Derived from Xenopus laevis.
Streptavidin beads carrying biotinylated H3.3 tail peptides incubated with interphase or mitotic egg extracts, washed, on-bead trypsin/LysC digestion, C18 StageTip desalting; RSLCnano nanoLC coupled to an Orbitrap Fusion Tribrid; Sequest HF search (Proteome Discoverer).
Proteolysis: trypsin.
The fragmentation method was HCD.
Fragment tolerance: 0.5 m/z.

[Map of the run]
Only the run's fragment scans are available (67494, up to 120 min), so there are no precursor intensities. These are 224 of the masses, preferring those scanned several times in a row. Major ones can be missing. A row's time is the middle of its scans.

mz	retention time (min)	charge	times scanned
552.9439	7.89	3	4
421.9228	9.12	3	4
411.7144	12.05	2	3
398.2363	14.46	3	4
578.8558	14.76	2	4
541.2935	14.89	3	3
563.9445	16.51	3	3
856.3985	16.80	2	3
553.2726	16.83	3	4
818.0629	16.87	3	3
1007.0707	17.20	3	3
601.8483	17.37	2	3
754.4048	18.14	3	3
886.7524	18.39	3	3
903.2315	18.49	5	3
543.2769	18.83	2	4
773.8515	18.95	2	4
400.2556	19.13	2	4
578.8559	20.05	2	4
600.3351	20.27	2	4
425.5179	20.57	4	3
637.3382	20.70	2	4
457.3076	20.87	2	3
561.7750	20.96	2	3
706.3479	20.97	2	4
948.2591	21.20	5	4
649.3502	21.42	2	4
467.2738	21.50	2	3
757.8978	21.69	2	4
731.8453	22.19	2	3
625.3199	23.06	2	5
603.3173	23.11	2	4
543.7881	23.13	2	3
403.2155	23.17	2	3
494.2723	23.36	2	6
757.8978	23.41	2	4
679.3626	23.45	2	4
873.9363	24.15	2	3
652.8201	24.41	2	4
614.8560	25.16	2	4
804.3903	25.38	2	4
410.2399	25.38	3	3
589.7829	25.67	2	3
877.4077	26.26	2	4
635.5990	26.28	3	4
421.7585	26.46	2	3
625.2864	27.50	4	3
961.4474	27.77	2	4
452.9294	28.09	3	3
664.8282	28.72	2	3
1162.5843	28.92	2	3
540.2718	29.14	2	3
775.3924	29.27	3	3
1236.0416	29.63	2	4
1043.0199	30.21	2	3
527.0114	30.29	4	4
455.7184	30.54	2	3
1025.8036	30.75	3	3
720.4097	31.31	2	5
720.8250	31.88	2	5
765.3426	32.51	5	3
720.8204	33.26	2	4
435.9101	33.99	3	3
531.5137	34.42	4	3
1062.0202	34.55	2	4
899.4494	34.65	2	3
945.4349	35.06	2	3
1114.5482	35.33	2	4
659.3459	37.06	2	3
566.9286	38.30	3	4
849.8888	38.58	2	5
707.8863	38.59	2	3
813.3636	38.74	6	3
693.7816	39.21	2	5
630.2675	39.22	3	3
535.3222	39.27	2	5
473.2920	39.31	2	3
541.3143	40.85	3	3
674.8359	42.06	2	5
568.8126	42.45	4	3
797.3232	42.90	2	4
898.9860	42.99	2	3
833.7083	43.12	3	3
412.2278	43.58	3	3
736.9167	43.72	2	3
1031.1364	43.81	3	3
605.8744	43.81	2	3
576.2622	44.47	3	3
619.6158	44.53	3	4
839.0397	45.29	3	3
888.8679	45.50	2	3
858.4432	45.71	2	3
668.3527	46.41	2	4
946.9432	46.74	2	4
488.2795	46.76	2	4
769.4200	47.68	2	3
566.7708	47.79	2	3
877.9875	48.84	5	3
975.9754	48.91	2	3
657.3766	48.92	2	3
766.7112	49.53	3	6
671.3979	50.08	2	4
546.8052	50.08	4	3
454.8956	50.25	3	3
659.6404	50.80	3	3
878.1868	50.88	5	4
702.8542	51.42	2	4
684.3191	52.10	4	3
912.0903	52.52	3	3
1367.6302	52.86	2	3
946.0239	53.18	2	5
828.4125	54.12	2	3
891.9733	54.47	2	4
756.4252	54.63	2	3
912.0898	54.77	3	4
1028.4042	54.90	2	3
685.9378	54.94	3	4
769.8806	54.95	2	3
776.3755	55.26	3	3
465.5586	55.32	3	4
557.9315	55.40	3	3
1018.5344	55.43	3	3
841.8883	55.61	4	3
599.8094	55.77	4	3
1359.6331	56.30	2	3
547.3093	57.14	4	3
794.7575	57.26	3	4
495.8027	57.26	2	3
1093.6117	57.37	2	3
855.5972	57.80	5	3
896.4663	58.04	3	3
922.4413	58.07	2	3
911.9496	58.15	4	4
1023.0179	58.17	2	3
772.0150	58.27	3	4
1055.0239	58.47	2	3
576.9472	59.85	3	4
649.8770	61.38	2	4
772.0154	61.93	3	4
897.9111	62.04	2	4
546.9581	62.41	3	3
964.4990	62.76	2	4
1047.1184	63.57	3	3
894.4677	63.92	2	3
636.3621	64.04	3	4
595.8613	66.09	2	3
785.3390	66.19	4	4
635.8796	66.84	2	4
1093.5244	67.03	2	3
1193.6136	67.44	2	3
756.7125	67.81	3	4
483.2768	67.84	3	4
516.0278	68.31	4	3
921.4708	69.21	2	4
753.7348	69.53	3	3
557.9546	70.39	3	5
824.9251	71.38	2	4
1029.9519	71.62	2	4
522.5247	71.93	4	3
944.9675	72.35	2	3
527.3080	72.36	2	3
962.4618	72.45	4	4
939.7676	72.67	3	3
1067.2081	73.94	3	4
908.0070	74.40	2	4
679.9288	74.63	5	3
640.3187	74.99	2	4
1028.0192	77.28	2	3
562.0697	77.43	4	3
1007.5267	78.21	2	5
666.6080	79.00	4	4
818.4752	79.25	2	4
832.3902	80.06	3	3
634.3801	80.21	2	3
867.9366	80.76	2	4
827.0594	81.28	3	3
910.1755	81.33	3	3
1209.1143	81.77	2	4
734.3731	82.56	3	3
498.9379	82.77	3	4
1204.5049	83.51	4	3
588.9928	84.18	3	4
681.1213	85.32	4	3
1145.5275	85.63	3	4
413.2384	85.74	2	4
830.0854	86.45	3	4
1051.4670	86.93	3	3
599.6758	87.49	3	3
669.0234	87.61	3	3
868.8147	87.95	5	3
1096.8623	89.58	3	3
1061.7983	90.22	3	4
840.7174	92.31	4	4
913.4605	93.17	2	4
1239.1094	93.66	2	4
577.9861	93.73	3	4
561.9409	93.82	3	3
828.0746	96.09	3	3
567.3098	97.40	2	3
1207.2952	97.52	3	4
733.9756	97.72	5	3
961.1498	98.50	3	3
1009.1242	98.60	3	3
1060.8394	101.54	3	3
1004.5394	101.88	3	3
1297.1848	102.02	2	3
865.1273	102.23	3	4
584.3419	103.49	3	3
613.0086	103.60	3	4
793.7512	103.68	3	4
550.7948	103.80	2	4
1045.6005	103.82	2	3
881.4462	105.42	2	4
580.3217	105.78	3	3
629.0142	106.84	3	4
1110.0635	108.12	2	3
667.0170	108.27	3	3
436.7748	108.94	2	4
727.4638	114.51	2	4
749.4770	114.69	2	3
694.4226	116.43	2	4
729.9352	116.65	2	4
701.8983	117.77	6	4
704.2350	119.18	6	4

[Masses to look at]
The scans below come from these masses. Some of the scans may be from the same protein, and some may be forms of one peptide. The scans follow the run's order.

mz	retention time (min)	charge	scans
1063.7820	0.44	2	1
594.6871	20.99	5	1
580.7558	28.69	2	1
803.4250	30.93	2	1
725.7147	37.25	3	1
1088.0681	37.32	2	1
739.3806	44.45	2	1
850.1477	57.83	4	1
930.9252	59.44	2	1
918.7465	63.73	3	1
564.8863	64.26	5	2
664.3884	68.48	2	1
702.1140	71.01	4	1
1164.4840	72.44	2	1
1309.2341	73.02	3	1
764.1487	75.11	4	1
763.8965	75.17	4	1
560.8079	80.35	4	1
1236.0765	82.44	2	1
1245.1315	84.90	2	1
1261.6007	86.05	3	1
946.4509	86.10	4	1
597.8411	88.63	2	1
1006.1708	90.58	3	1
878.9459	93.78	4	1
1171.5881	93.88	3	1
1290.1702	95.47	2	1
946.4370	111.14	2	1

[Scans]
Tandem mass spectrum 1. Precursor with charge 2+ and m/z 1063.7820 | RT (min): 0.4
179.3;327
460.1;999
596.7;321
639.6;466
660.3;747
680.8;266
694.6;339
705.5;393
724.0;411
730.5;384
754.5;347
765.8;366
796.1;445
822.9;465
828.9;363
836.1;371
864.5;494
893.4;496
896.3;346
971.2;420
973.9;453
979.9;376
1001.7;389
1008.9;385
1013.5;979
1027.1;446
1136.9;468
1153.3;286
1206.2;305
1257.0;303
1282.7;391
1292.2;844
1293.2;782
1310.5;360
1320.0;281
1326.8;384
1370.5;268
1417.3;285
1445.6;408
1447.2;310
Proposed sequence: not identified

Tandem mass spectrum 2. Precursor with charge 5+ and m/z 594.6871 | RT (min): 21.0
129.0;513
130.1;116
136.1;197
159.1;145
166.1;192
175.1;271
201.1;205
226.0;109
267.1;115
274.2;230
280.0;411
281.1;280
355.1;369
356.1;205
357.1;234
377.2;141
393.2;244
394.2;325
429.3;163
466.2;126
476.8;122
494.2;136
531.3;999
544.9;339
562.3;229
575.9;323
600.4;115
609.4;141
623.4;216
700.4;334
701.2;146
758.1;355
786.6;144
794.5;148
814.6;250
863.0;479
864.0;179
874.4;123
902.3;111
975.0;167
Proposed sequence: HENLKENGVSHPIDYRGNDYVEEVR [90%]
Interpreted peaks: 175.1 = y1+, 274.2 = y2+, 794.5 = y6+, 700.4 = y11++, 758.1 = y12++, 814.6 = y13++, 863.0 = y14++, 575.9 = y14+++, 975.0 = y16++, 267.1 = b2+, 494.2 = b4+, 623.4 = b11++, 466.2 = a4+, 136.1 = imm Y

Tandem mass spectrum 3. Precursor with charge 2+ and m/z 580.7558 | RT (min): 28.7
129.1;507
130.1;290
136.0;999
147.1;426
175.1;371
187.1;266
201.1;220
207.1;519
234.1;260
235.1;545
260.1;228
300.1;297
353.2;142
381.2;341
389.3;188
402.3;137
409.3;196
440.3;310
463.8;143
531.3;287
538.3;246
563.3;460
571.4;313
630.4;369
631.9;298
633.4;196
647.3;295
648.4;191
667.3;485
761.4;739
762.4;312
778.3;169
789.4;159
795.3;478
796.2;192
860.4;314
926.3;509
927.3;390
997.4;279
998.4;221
Proposed sequence: YAMQEEFSR [99%]
Interpreted peaks: 175.1 = y1+, 409.3 = y3+, 538.3 = y4+, 667.3 = y5+, 795.3 = y6+, 926.3 = y7+, 463.8 = y7++, 997.4 = y8+, 235.1 = b2+, 778.3 = y6-NH3+, 389.3 = y6-H2O++, 207.1 = a2+, 571.4 = prec-H2O++, 796.2 = y6+ M+1, 998.4 = y8+ M+1

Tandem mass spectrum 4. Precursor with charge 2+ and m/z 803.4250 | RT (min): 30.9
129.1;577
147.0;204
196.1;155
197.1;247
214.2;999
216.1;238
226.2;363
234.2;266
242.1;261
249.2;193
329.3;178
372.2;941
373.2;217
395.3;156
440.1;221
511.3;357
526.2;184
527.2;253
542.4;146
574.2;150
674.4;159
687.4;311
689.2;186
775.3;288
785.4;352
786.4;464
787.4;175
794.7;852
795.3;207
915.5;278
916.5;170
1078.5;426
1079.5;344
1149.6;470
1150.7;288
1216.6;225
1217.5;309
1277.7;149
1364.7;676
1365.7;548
Proposed sequence: QISQAYEVLSDPKK [99%]
Interpreted peaks: 147.0 = y1+, 372.2 = y3+, 574.2 = y5+, 687.4 = y6+, 786.4 = y7+, 915.5 = y8+, 1078.5 = y9+, 1149.6 = y10+, 1277.7 = y11+, 1364.7 = y12+, 242.1 = b2+, 329.3 = b3+, 129.1 = y1-H2O+, 440.1 = b4-NH3+, 511.3 = b5-NH3+, 674.4 = b6-NH3+, 1216.6 = b11-H2O+, 1217.5 = b11-NH3+, 214.2 = a2+, 794.7 = prec-H2O++, 373.2 = y3+ M+1, 787.4 = y7+ M+1, 916.5 = y8+ M+1, 1079.5 = y9+ M+1, 1150.7 = y10+ M+1, 1365.7 = y12+ M+1

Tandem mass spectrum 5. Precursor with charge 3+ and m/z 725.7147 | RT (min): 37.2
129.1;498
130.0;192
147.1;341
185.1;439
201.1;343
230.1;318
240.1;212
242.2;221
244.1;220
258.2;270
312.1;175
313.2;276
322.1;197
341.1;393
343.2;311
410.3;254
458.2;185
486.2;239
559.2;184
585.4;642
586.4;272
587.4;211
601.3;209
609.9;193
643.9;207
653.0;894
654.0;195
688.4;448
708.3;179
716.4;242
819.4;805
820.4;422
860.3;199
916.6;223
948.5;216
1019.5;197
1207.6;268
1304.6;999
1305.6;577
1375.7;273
Proposed sequence: ISEQTQLAPSTAEPHPVLEK [99%]
Interpreted peaks: 147.1 = y1+, 585.4 = y5+, 819.4 = y7+, 410.3 = y7++, 948.5 = y8+, 1019.5 = y9+, 1207.6 = y11+, 1304.6 = y12+, 653.0 = y12++, 1375.7 = y13+, 688.4 = y13++, 201.1 = b2+, 458.2 = b4+, 559.2 = b5+, 129.1 = y1-H2O+, 258.2 = y2-H2O+, 643.9 = y12-H2O++, 312.1 = b3-H2O+, 586.4 = y5+ M+1, 820.4 = y7+ M+1, 1305.6 = y12+ M+1

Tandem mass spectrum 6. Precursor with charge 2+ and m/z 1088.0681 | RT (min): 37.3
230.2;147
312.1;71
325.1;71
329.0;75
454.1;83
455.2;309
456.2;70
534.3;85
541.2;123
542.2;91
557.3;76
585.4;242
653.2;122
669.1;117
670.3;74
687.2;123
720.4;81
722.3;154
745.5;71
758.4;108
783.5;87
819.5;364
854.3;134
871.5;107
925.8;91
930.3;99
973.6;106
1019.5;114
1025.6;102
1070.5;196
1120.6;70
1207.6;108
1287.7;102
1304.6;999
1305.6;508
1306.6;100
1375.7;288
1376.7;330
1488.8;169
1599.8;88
The same neutral mass as scan 5, in a different charge state and at about the same time. Shared peaks include scan 5's y5+, y7+, y9+, y11+, y12+, y12++ and y13+.
Proposed sequence: ISEQTQLAPSTAEPHPVLEK [90%]
Interpreted peaks: 585.4 = y5+, 722.3 = y6+, 819.5 = y7+, 1019.5 = y9+, 1120.6 = y10+, 1207.6 = y11+, 1304.6 = y12+, 653.2 = y12++, 1375.7 = y13+, 1488.8 = y14+, 687.2 = b6+, 871.5 = b8+, 1287.7 = y12-NH3+, 1599.8 = y15-NH3+, 312.1 = b3-H2O+, 541.2 = b5-H2O+, 783.5 = b7-NH3+, 854.3 = b8-NH3+, 1305.6 = y12+ M+1

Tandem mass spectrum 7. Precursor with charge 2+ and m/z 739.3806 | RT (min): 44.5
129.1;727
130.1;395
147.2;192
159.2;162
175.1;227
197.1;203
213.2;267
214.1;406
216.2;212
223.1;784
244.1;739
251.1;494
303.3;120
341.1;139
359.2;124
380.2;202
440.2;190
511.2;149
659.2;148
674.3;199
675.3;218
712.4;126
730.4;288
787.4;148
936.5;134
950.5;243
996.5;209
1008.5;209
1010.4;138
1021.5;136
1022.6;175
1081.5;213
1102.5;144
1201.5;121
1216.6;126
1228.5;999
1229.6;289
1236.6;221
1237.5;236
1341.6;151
Against scan 4, this peptide measures about 128.09 Da lighter. Shared peaks include scan 4's y1+. Shifted by that mass: scan 4's y3+ to 244.1 (y2+ here), y8+ to 787.4 (y7+ here), y9+ to 950.5 (y8+ here), y10+ to 1021.5 (y9+ here), y12+ to 1236.6 (y11+ here).
Proposed sequence: QISQAYEVLSDPK [99%]
Interpreted peaks: 147.2 = y1+, 244.1 = y2+, 359.2 = y3+, 787.4 = y7+, 950.5 = y8+, 1021.5 = y9+, 1236.6 = y11+, 675.3 = y12++, 129.1 = y1-H2O+, 341.1 = y3-H2O+, 440.2 = b4-NH3+, 511.2 = b5-NH3+, 674.3 = b6-NH3+, 1102.5 = b10-NH3+, 1216.6 = b11-H2O+, 214.1 = a2+, 730.4 = prec-H2O++

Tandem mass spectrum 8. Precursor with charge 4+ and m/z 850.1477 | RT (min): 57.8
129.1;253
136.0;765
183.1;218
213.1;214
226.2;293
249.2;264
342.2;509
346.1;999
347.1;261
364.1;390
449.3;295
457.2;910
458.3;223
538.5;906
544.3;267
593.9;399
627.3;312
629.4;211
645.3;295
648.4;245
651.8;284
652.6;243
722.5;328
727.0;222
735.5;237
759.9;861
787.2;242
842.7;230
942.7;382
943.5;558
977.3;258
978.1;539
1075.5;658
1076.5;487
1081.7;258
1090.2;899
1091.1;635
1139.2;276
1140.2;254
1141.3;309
Proposed sequence: VTYIPDEMATPQS[Phospho]PSQQLQQPQQQHPQGR [60%]; else VTYIPDEMAT[Phospho]PQSPSQQLQQPQQQHPQGR [20%]; else none of these [20%]
The site of the modification is ambiguous.
Interpreted peaks under the best match: 457.2 = y4+, 722.5 = y6+, 1075.5 = y9+, 538.5 = y9++, 787.2 = y13++, 1139.2 = y19++, 759.9 = y19+++, 364.1 = b3+, 977.3 = b17++, 342.2 = y3-H2O+, 1081.7 = y18-H2O++, 183.1 = b2-H2O+, 346.1 = b3-H2O+, 449.3 = a4+, 1090.2 = y19-H3PO4++ or y18++, 136.0 = imm Y, 458.3 = y4+ M+1, 1076.5 = y9+ M+1

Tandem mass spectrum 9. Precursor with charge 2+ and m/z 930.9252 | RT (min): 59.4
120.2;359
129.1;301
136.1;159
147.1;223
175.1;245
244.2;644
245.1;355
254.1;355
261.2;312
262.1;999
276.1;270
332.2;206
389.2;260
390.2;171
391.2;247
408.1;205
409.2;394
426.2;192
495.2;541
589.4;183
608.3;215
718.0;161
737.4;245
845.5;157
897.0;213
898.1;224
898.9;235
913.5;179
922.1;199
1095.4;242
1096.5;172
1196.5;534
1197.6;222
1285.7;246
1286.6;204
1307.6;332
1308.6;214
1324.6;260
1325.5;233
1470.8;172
Proposed sequence: FNFQQTNEDELSFNK [99%]
Interpreted peaks: 147.1 = y1+, 261.2 = y2+, 408.1 = y3+, 495.2 = y4+, 608.3 = y5+, 737.4 = y6+, 1095.4 = y9+, 1196.5 = y10+, 1324.6 = y11+, 262.1 = b2+, 409.2 = b3+, 129.1 = y1-H2O+, 1307.6 = y11-NH3+, 718.0 = y12-H2O++, 244.2 = b2-H2O+ or y2-NH3+, 391.2 = b3-H2O+ or y3-NH3+, 922.1 = prec-H2O++, 1096.5 = y9+ M+1, 1197.6 = y10+ M+1, 1308.6 = y11-NH3+ M+1, 1325.5 = y11+ M+1

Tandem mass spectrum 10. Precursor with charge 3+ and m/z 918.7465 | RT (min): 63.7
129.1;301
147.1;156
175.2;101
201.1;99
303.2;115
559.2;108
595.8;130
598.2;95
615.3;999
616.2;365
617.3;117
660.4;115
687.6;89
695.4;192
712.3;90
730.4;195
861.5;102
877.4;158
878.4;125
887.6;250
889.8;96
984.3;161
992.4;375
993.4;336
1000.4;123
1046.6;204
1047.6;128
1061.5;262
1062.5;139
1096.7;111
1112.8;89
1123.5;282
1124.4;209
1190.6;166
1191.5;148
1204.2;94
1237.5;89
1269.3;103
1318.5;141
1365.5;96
Proposed sequence: KVVEETEDMEQAELMDFDPSQQR [99%]
Interpreted peaks: 175.2 = y1+, 303.2 = y2+, 615.3 = y5+, 730.4 = y6+, 877.4 = y7+, 992.4 = y8+, 1123.5 = y9+, 1365.5 = y11+, 1061.5 = b9+, 1190.6 = b10+, 595.8 = b10++, 1318.5 = b11+, 695.4 = b12++, 598.2 = y5-NH3+, 712.3 = y6-H2O+, 616.2 = y5+ M+1, 1062.5 = b9+ M+1, 1124.4 = y9+ M+1, 1191.5 = b10+ M+1

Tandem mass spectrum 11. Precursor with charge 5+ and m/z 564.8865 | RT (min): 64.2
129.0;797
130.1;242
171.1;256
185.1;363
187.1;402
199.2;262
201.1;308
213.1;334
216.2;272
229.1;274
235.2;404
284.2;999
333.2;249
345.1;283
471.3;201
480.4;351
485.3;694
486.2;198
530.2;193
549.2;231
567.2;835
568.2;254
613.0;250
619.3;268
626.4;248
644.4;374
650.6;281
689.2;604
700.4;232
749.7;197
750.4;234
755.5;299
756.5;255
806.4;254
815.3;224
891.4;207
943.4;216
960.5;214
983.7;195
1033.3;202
Proposed sequence: TNEQGLIVEDLVKEVGREEDPHEGK [99%]
Interpreted peaks: 333.2 = y3+, 567.2 = y5+, 284.2 = y5++, 755.5 = y13++, 613.0 = y16+++, 983.7 = y17++, 1033.3 = y18++, 689.2 = y18+++, 216.2 = b2+, 345.1 = b3+, 530.2 = b5+, 129.0 = y1-H2O+, 187.1 = y2-NH3+, 199.2 = b2-NH3+, 626.4 = b6-NH3+, 549.2 = y5-H2O+ or y9++, 568.2 = y5+ M+1

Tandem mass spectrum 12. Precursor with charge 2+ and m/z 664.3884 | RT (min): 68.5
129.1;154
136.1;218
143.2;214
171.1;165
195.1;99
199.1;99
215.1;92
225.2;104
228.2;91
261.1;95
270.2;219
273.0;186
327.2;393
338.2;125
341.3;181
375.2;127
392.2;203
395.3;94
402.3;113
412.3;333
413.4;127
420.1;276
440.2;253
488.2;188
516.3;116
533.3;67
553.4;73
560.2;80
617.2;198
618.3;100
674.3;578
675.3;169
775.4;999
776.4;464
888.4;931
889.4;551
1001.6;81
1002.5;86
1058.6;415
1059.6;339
Proposed sequence: GLVGIITGGASGLGR [99%]
Interpreted peaks: 402.3 = y4+, 560.2 = y6+, 617.2 = y7+, 674.3 = y8+, 775.4 = y9+, 888.4 = y10+, 1001.6 = y11+, 1058.6 = y12+, 171.1 = b2+, 270.2 = b3+, 440.2 = b5+, 553.4 = b6+, 215.1 = y2-NH3+, 143.2 = a2+, 412.3 = a5+, 327.2 = b4+ or y3-H2O+, 618.3 = y7+ M+1, 675.3 = y8+ M+1, 776.4 = y9+ M+1, 889.4 = y10+ M+1, 1059.6 = y12+ M+1

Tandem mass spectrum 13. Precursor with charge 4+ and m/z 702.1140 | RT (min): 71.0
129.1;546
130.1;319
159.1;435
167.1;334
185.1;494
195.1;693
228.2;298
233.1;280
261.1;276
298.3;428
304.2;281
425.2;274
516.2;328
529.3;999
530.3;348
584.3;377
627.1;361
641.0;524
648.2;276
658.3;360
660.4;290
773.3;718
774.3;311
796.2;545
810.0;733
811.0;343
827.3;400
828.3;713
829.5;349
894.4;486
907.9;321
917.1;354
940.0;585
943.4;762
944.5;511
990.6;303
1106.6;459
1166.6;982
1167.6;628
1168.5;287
Proposed sequence: GHTTDEWFQLSSHIPLKGIEPGSLR [90%]
Interpreted peaks: 529.3 = y5+, 658.3 = y6+, 828.3 = y8+, 1166.6 = y11+, 796.2 = y15++, 195.1 = b2+, 827.3 = b7+, 167.1 = a2+, 660.4 = y18+++ or b17+++, 159.1 = imm W, 530.3 = y5+ M+1, 829.5 = y8+ M+1, 1167.6 = y11+ M+1

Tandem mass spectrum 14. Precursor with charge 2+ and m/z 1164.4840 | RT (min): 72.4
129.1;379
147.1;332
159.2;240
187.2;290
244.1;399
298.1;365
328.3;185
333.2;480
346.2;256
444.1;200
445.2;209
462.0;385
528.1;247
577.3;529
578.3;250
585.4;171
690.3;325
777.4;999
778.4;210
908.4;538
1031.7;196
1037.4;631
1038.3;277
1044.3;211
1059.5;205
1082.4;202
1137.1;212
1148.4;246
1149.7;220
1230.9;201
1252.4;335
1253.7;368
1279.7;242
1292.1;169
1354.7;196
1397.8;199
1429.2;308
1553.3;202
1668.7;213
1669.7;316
Proposed sequence: no peptide assigned

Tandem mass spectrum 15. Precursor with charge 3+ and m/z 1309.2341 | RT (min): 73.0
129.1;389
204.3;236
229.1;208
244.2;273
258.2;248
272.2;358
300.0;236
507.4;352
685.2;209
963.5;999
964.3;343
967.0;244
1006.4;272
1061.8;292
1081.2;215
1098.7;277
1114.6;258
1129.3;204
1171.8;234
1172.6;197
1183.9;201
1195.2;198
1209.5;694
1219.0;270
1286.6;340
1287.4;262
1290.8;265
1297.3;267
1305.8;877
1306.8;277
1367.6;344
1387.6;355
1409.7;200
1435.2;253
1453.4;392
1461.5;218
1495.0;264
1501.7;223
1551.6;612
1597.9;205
Proposed sequence: no peptide assigned

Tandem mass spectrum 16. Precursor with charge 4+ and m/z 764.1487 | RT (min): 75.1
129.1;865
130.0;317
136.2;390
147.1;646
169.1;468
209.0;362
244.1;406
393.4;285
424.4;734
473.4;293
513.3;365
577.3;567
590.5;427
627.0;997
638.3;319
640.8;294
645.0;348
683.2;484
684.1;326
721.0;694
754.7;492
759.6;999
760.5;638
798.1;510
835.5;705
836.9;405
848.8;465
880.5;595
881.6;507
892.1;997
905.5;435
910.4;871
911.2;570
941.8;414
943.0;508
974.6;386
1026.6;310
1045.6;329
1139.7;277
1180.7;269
Proposed sequence: QPVPVQHQEQVLNDFLDGKEIYNTIK as its M+1 isotope [80%]; else Q[Deamidated]PVPVQHQEQVLNDFLDGKEIYNTIK [5%]; else none of these [15%]
The 1 Da shift has two readings: isotope or deamidation.
Interpreted peaks under the best match: 147.1 = y1+, 638.3 = y5+, 880.5 = y7+, 1180.7 = y10+, 721.0 = y12++, 835.5 = y14++, 892.1 = y15++, 941.8 = y16++, 910.4 = y23+++, 393.4 = b7++, 129.1 = y1-H2O+, 759.6 = prec-H2O++++, 136.2 = imm Y

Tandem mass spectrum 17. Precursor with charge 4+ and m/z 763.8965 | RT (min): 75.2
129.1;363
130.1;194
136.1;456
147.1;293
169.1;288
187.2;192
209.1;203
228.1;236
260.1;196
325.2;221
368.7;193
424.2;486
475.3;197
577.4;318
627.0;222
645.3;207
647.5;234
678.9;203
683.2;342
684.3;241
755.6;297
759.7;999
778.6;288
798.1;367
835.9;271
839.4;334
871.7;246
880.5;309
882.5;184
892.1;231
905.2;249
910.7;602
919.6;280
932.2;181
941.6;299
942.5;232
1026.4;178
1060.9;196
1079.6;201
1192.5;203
Proposed sequence: QPVPVQHQEQVLNDFLDGKEIYNTIK [90%]
Interpreted peaks: 147.1 = y1+, 260.1 = y2+, 475.3 = y4+, 880.5 = y7+, 647.5 = y11++, 778.6 = y13++, 835.9 = y14++, 892.1 = y15++, 941.6 = y16++, 325.2 = b3+, 129.1 = y1-H2O+, 209.1 = b2-NH3+, 1026.4 = b9-NH3+, 798.1 = b14-H2O++, 759.7 = prec-H2O++++, 136.1 = imm Y

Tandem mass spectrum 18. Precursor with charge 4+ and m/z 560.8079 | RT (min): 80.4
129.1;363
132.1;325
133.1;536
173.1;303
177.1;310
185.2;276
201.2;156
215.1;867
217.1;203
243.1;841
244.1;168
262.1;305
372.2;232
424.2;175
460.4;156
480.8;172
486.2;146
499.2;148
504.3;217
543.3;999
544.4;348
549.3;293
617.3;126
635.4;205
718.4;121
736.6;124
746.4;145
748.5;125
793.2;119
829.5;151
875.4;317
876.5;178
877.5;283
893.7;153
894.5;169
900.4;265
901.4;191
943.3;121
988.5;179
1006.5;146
Proposed sequence: IELVEALCGFHKPIVTLDSR [90%]
Interpreted peaks: 262.1 = y2+, 900.4 = y8+, 793.2 = y14++, 893.7 = y16++, 943.3 = y17++, 243.1 = b2+, 215.1 = a2+, 901.4 = y8+ M+1

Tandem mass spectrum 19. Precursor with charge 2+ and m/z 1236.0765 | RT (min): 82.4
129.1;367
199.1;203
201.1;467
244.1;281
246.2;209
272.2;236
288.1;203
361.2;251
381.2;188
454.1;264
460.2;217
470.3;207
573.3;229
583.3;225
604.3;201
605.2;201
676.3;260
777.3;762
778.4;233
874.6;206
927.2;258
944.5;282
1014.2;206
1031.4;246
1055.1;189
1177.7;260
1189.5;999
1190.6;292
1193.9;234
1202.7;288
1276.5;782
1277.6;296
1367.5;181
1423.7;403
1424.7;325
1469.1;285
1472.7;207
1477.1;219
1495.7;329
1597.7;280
Proposed sequence: TVAESLGDTCAFSPTDVTSEVDVK [90%]
Interpreted peaks: 246.2 = y2+, 361.2 = y3+, 460.2 = y4+, 676.3 = y6+, 777.3 = y7+, 1189.5 = y11+, 1276.5 = y12+, 1423.7 = y13+, 1597.7 = y15+, 201.1 = b2+, 272.2 = b3+, 129.1 = y1-H2O+, 470.3 = b5-H2O+, 583.3 = b6-H2O+, 1031.4 = b11-NH3+, 244.1 = a3+, 573.3 = a6+, 778.4 = y7+ M+1, 1190.6 = y11+ M+1, 1277.6 = y12+ M+1, 1424.7 = y13+ M+1

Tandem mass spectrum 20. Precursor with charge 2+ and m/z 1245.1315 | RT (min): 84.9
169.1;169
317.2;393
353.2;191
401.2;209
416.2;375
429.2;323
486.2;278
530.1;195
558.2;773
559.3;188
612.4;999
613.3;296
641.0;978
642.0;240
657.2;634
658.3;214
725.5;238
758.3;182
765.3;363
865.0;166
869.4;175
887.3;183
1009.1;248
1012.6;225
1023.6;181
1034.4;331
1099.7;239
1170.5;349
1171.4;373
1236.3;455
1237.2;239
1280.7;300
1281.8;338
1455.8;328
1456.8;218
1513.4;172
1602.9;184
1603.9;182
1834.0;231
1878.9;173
Proposed sequence: SFGHEVTEFGLDASTGELPVVGIK [99%]
Interpreted peaks: 317.2 = y3+, 416.2 = y4+, 612.4 = y6+, 725.5 = y7+, 1012.6 = y10+, 1170.5 = y12+, 1455.8 = y15+, 1602.9 = y16+, 429.2 = b4+, 558.2 = b5+, 657.2 = b6+, 758.3 = b7+, 887.3 = b8+, 1034.4 = b9+, 869.4 = b8-H2O+, 401.2 = a4+, 530.1 = a5+, 1099.7 = y11+ or y21++, 1236.3 = prec-H2O++, 559.3 = b5+ M+1, 613.3 = y6+ M+1, 658.3 = b6+ M+1, 1456.8 = y15+ M+1, 1603.9 = y16+ M+1

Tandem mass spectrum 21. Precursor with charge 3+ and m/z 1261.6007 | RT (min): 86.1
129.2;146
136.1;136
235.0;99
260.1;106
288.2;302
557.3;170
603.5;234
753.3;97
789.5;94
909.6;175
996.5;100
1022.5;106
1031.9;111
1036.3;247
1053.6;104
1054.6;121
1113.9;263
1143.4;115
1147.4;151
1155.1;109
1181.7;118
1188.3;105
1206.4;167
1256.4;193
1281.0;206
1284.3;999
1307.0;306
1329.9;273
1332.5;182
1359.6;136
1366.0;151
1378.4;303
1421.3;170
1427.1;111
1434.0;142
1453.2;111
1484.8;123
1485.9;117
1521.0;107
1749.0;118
Proposed sequence: TLEVEIEPGVRDSMEYPFIGEGEPHIDGEPGDLR [60%]; else none of these [40%]
Interpreted peaks: 288.2 = y2+, 557.3 = y5+, 789.5 = y15++, 1113.9 = y20++, 1147.4 = y31+++, 1521.0 = b27++, 603.5 = y11++ or b11-H2O++, 136.1 = imm Y

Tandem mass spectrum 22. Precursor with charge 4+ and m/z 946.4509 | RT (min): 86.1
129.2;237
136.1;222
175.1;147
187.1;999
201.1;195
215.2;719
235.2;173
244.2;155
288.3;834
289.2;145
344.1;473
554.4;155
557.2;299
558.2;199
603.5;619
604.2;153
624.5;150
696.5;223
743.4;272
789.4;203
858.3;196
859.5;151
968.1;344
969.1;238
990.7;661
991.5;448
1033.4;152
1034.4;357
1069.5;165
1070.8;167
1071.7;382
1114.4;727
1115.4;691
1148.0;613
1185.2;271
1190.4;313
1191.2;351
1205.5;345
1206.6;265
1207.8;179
Proposed sequence: TLEVEIEPGVRDSMEYPFIGEGEPHIDGEPGDLR [90%]
Interpreted peaks: 175.1 = y1+, 288.3 = y2+, 557.2 = y5+, 743.4 = y7+, 858.3 = y8+, 1205.5 = y11+, 696.5 = y13++, 789.4 = y15++, 968.1 = y18++, 990.7 = y27+++, 1190.4 = y32+++, 215.2 = b2+, 344.1 = b3+, 554.4 = b5-H2O+, 187.1 = a2+, 1033.4 = b28+++ or y28+++, 1114.4 = y20++ or y30+++, 136.1 = imm Y, 1206.6 = y11+ M+1

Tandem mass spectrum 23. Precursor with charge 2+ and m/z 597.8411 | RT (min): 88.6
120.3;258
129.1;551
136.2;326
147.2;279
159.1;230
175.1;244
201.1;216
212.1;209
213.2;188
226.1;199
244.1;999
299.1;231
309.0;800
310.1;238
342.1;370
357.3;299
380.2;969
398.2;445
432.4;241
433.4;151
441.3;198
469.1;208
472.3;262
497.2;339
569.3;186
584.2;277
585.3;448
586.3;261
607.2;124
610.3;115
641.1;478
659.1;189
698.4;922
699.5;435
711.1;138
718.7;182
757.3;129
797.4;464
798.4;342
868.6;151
Proposed sequence: [Gln->pyro-Glu]-QGASAVILDLPK [99%]
Interpreted peaks: 147.2 = y1+, 244.1 = y2+, 357.3 = y3+, 472.3 = y4+, 585.3 = y5+, 698.4 = y6+, 797.4 = y7+, 868.6 = y8+, 398.2 = b5+, 497.2 = b6+, 610.3 = b7+, 129.1 = y1-H2O+, 226.1 = y2-H2O+, 309.0 = b4-H2O+, 380.2 = b5-H2O+, 212.1 = a3+, 299.1 = a4+, 699.5 = y6+ M+1

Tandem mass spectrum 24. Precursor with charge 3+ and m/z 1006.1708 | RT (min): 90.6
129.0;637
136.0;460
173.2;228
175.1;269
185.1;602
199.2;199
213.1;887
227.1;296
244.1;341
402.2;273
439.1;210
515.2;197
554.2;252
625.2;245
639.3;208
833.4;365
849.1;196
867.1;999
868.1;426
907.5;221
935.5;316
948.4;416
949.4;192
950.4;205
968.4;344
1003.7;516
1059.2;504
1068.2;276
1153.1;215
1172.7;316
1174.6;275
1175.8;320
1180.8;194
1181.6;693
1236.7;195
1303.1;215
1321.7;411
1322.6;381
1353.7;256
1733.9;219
Proposed sequence: VIVTNEGGLQASDPNSIFLIDHAWTYR [90%]
Interpreted peaks: 175.1 = y1+, 439.1 = y3+, 625.2 = y4+, 833.4 = y6+, 948.4 = y7+, 1174.6 = y9+, 1321.7 = y10+, 867.1 = y14++, 968.4 = y16++, 1003.7 = y17++, 1303.1 = y23++, 935.5 = y25+++, 213.1 = b2+, 1236.7 = y22-H2O++, 639.3 = b6-NH3+, 185.1 = a2+, 136.0 = imm Y, 949.4 = y7+ M+1, 1322.6 = y10+ M+1

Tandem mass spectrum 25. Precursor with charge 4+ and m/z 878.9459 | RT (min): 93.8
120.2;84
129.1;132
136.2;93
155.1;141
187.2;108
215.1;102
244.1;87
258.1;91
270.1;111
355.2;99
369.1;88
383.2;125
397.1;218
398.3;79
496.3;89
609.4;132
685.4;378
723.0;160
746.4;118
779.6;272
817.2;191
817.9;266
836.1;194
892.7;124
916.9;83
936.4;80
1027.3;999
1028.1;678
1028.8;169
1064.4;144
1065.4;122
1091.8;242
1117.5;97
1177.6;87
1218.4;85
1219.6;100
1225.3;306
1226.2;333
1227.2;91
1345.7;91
Proposed sequence: ITFSGEGDQEPGLEPGDIIIVLDQKDHSVFTR [90%]
Interpreted peaks: 609.4 = y5+, 746.4 = y6+, 1117.5 = y9+, 1345.7 = y11+, 723.0 = y12++, 836.1 = y14++, 892.7 = y15++, 1027.3 = y18++, 685.4 = y18+++, 1091.8 = y19++, 1225.3 = y22++, 817.2 = y22+++, 215.1 = b2+, 1064.4 = b10+, 1218.4 = b12+, 258.1 = y2-H2O+, 187.2 = a2+, 779.6 = y13++ or b15++, 120.2 = imm F, 1065.4 = b10+ M+1

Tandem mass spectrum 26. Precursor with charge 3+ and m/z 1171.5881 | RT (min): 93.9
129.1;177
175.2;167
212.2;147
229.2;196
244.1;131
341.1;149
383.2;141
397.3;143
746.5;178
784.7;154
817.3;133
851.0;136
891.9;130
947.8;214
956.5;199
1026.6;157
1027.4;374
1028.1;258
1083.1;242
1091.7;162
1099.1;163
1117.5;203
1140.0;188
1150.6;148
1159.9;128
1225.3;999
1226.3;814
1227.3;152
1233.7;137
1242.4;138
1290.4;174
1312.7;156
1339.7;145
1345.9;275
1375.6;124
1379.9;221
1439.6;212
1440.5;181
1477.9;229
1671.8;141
The same neutral mass as scan 25, in a different charge state and at about the same time. The peaks in common include that scan's y6+, y9+, y11+, y18++, y19++, y22++ and y22+++.
Proposed sequence: ITFSGEGDQEPGLEPGDIIIVLDQKDHSVFTR [90%]
Interpreted peaks: 175.2 = y1+, 212.2 = y3++, 746.5 = y6+, 1117.5 = y9+, 1345.9 = y11+, 1027.4 = y18++, 1091.7 = y19++, 1225.3 = y22++, 817.3 = y22+++, 1439.6 = y26++, 1375.6 = b26-H2O++ or b26-NH3++

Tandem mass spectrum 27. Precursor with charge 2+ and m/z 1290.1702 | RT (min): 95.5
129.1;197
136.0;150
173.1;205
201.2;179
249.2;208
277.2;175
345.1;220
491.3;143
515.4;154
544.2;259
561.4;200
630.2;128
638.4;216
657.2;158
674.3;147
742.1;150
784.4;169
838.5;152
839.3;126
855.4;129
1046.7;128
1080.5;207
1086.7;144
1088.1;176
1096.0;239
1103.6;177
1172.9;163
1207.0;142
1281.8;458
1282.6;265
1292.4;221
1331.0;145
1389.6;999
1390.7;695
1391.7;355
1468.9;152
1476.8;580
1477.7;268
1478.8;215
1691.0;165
Proposed sequence: LYIGNLSENVSPPDLESLFKESK [99%]
Interpreted peaks: 491.3 = y4+, 638.4 = y5+, 838.5 = y7+, 1080.5 = y9+, 1389.6 = y12+, 1476.8 = y13+, 1096.0 = y20++, 277.2 = b2+, 561.4 = b5+, 674.3 = b6+, 1103.6 = b10+, 129.1 = y1-H2O+, 345.1 = y3-H2O+, 544.2 = b5-NH3+, 249.2 = a2+, 1086.7 = b10-NH3+ or y20-H2O++, 136.0 = imm Y, 1390.7 = y12+ M+1, 1477.7 = y13+ M+1

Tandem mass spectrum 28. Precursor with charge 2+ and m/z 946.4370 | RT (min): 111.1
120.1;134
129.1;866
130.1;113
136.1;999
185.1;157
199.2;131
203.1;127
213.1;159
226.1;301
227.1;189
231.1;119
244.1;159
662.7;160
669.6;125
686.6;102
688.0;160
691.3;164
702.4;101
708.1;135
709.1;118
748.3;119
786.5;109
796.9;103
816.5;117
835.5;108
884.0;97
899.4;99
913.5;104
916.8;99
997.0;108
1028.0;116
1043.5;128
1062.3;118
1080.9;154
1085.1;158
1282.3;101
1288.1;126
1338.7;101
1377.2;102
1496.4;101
Proposed sequence: none found

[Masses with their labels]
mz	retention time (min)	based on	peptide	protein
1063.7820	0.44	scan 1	unknown	-
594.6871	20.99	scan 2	HENLKENGVSHPIDYRGNDYVEEVR	vat1.S
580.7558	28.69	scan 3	YAMQEEFSR	pdia3.L
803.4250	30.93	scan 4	QISQAYEVLSDPKK	dnaja1.S
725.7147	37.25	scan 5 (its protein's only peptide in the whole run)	ISEQTQLAPSTAEPHPVLEK	YTH domain-containing family protein (A0A974HYD7) (rests on one peptide)
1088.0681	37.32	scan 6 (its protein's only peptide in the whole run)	ISEQTQLAPSTAEPHPVLEK	YTH domain-containing family protein (A0A974HYD7) (rests on one peptide)
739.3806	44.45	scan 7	QISQAYEVLSDPK	dnaja1.S
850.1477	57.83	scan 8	VTYIPDEMATPQS[Phospho]PSQQLQQPQQQHPQGR (uncertain)	igf2bp3-b, if the peptide is right
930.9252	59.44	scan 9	FNFQQTNEDELSFNK	arhgef7.S
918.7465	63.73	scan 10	KVVEETEDMEQAELMDFDPSQQR	dnaja1.S
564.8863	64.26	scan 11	TNEQGLIVEDLVKEVGREEDPHEGK	rasa1.S
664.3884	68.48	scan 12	GLVGIITGGASGLGR	a variant or close relative of hsd17b10.L
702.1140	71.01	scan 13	GHTTDEWFQLSSHIPLKGIEPGSLR	rasa1.S
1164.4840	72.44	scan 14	unknown	-
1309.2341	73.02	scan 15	unknown	-
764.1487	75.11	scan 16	QPVPVQHQEQVLNDFLDGKEIYNTIK as its M+1 isotope (uncertain)	rasa1.S
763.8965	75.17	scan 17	QPVPVQHQEQVLNDFLDGKEIYNTIK	rasa1.S
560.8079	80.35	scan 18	IELVEALCGFHKPIVTLDSR	dnaja1.S
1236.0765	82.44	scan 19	TVAESLGDTCAFSPTDVTSEVDVK	hsd17b10.L
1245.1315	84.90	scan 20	SFGHEVTEFGLDASTGELPVVGIK	pdia3.L
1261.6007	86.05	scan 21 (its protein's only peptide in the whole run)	TLEVEIEPGVRDSMEYPFIGEGEPHIDGEPGDLR (uncertain)	dnajb11.S, if the peptide is right (rests on one peptide)
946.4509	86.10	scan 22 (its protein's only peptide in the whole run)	TLEVEIEPGVRDSMEYPFIGEGEPHIDGEPGDLR	dnajb11.S (rests on one peptide)
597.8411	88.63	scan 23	[Gln->pyro-Glu]-QGASAVILDLPK	hsd17b10.L
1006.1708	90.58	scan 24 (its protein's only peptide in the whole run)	VIVTNEGGLQASDPNSIFLIDHAWTYR	Tubulin--tyrosine ligase-like protein 12 SET-like domain-containing protein (A0A974DBY0) (rests on one peptide)
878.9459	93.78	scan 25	ITFSGEGDQEPGLEPGDIIIVLDQKDHSVFTR	dnaja1.S
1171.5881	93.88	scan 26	ITFSGEGDQEPGLEPGDIIIVLDQKDHSVFTR	dnaja1.S
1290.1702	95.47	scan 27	LYIGNLSENVSPPDLESLFKESK	igf2bp3-b
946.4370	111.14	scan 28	unknown	-

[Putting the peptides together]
- Scans 3 and 20: 2 peptides of Protein disulfide-isomerase (pdia3.L, A0A974DDA7). These scans cover residues 302-325 and 332-340 of its 500 residues.
- Scans 4, 7, 10, 18, 25 and 26: 5 peptides of DnaJ homolog subfamily A member 1 (dnaja1.S, A0A974DST7). These scans cover residues 47-60, 224-255, 266-285 and 352-374 of its 400 residues.
- Scans 11, 13, 16 and 17: 3 peptides of Ras GTPase-activating protein 1 isoform X1 (rasa1.S, A0A8J1M3Y9). These scans cover residues 222-246, 336-361 and 580-604 of its 963 residues.
- Scans 12, 19 and 23: 3 peptides of 3-hydroxyacyl-CoA dehydrogenase type-2 (hsd17b10.L, Q6DCM8) or of its close relatives.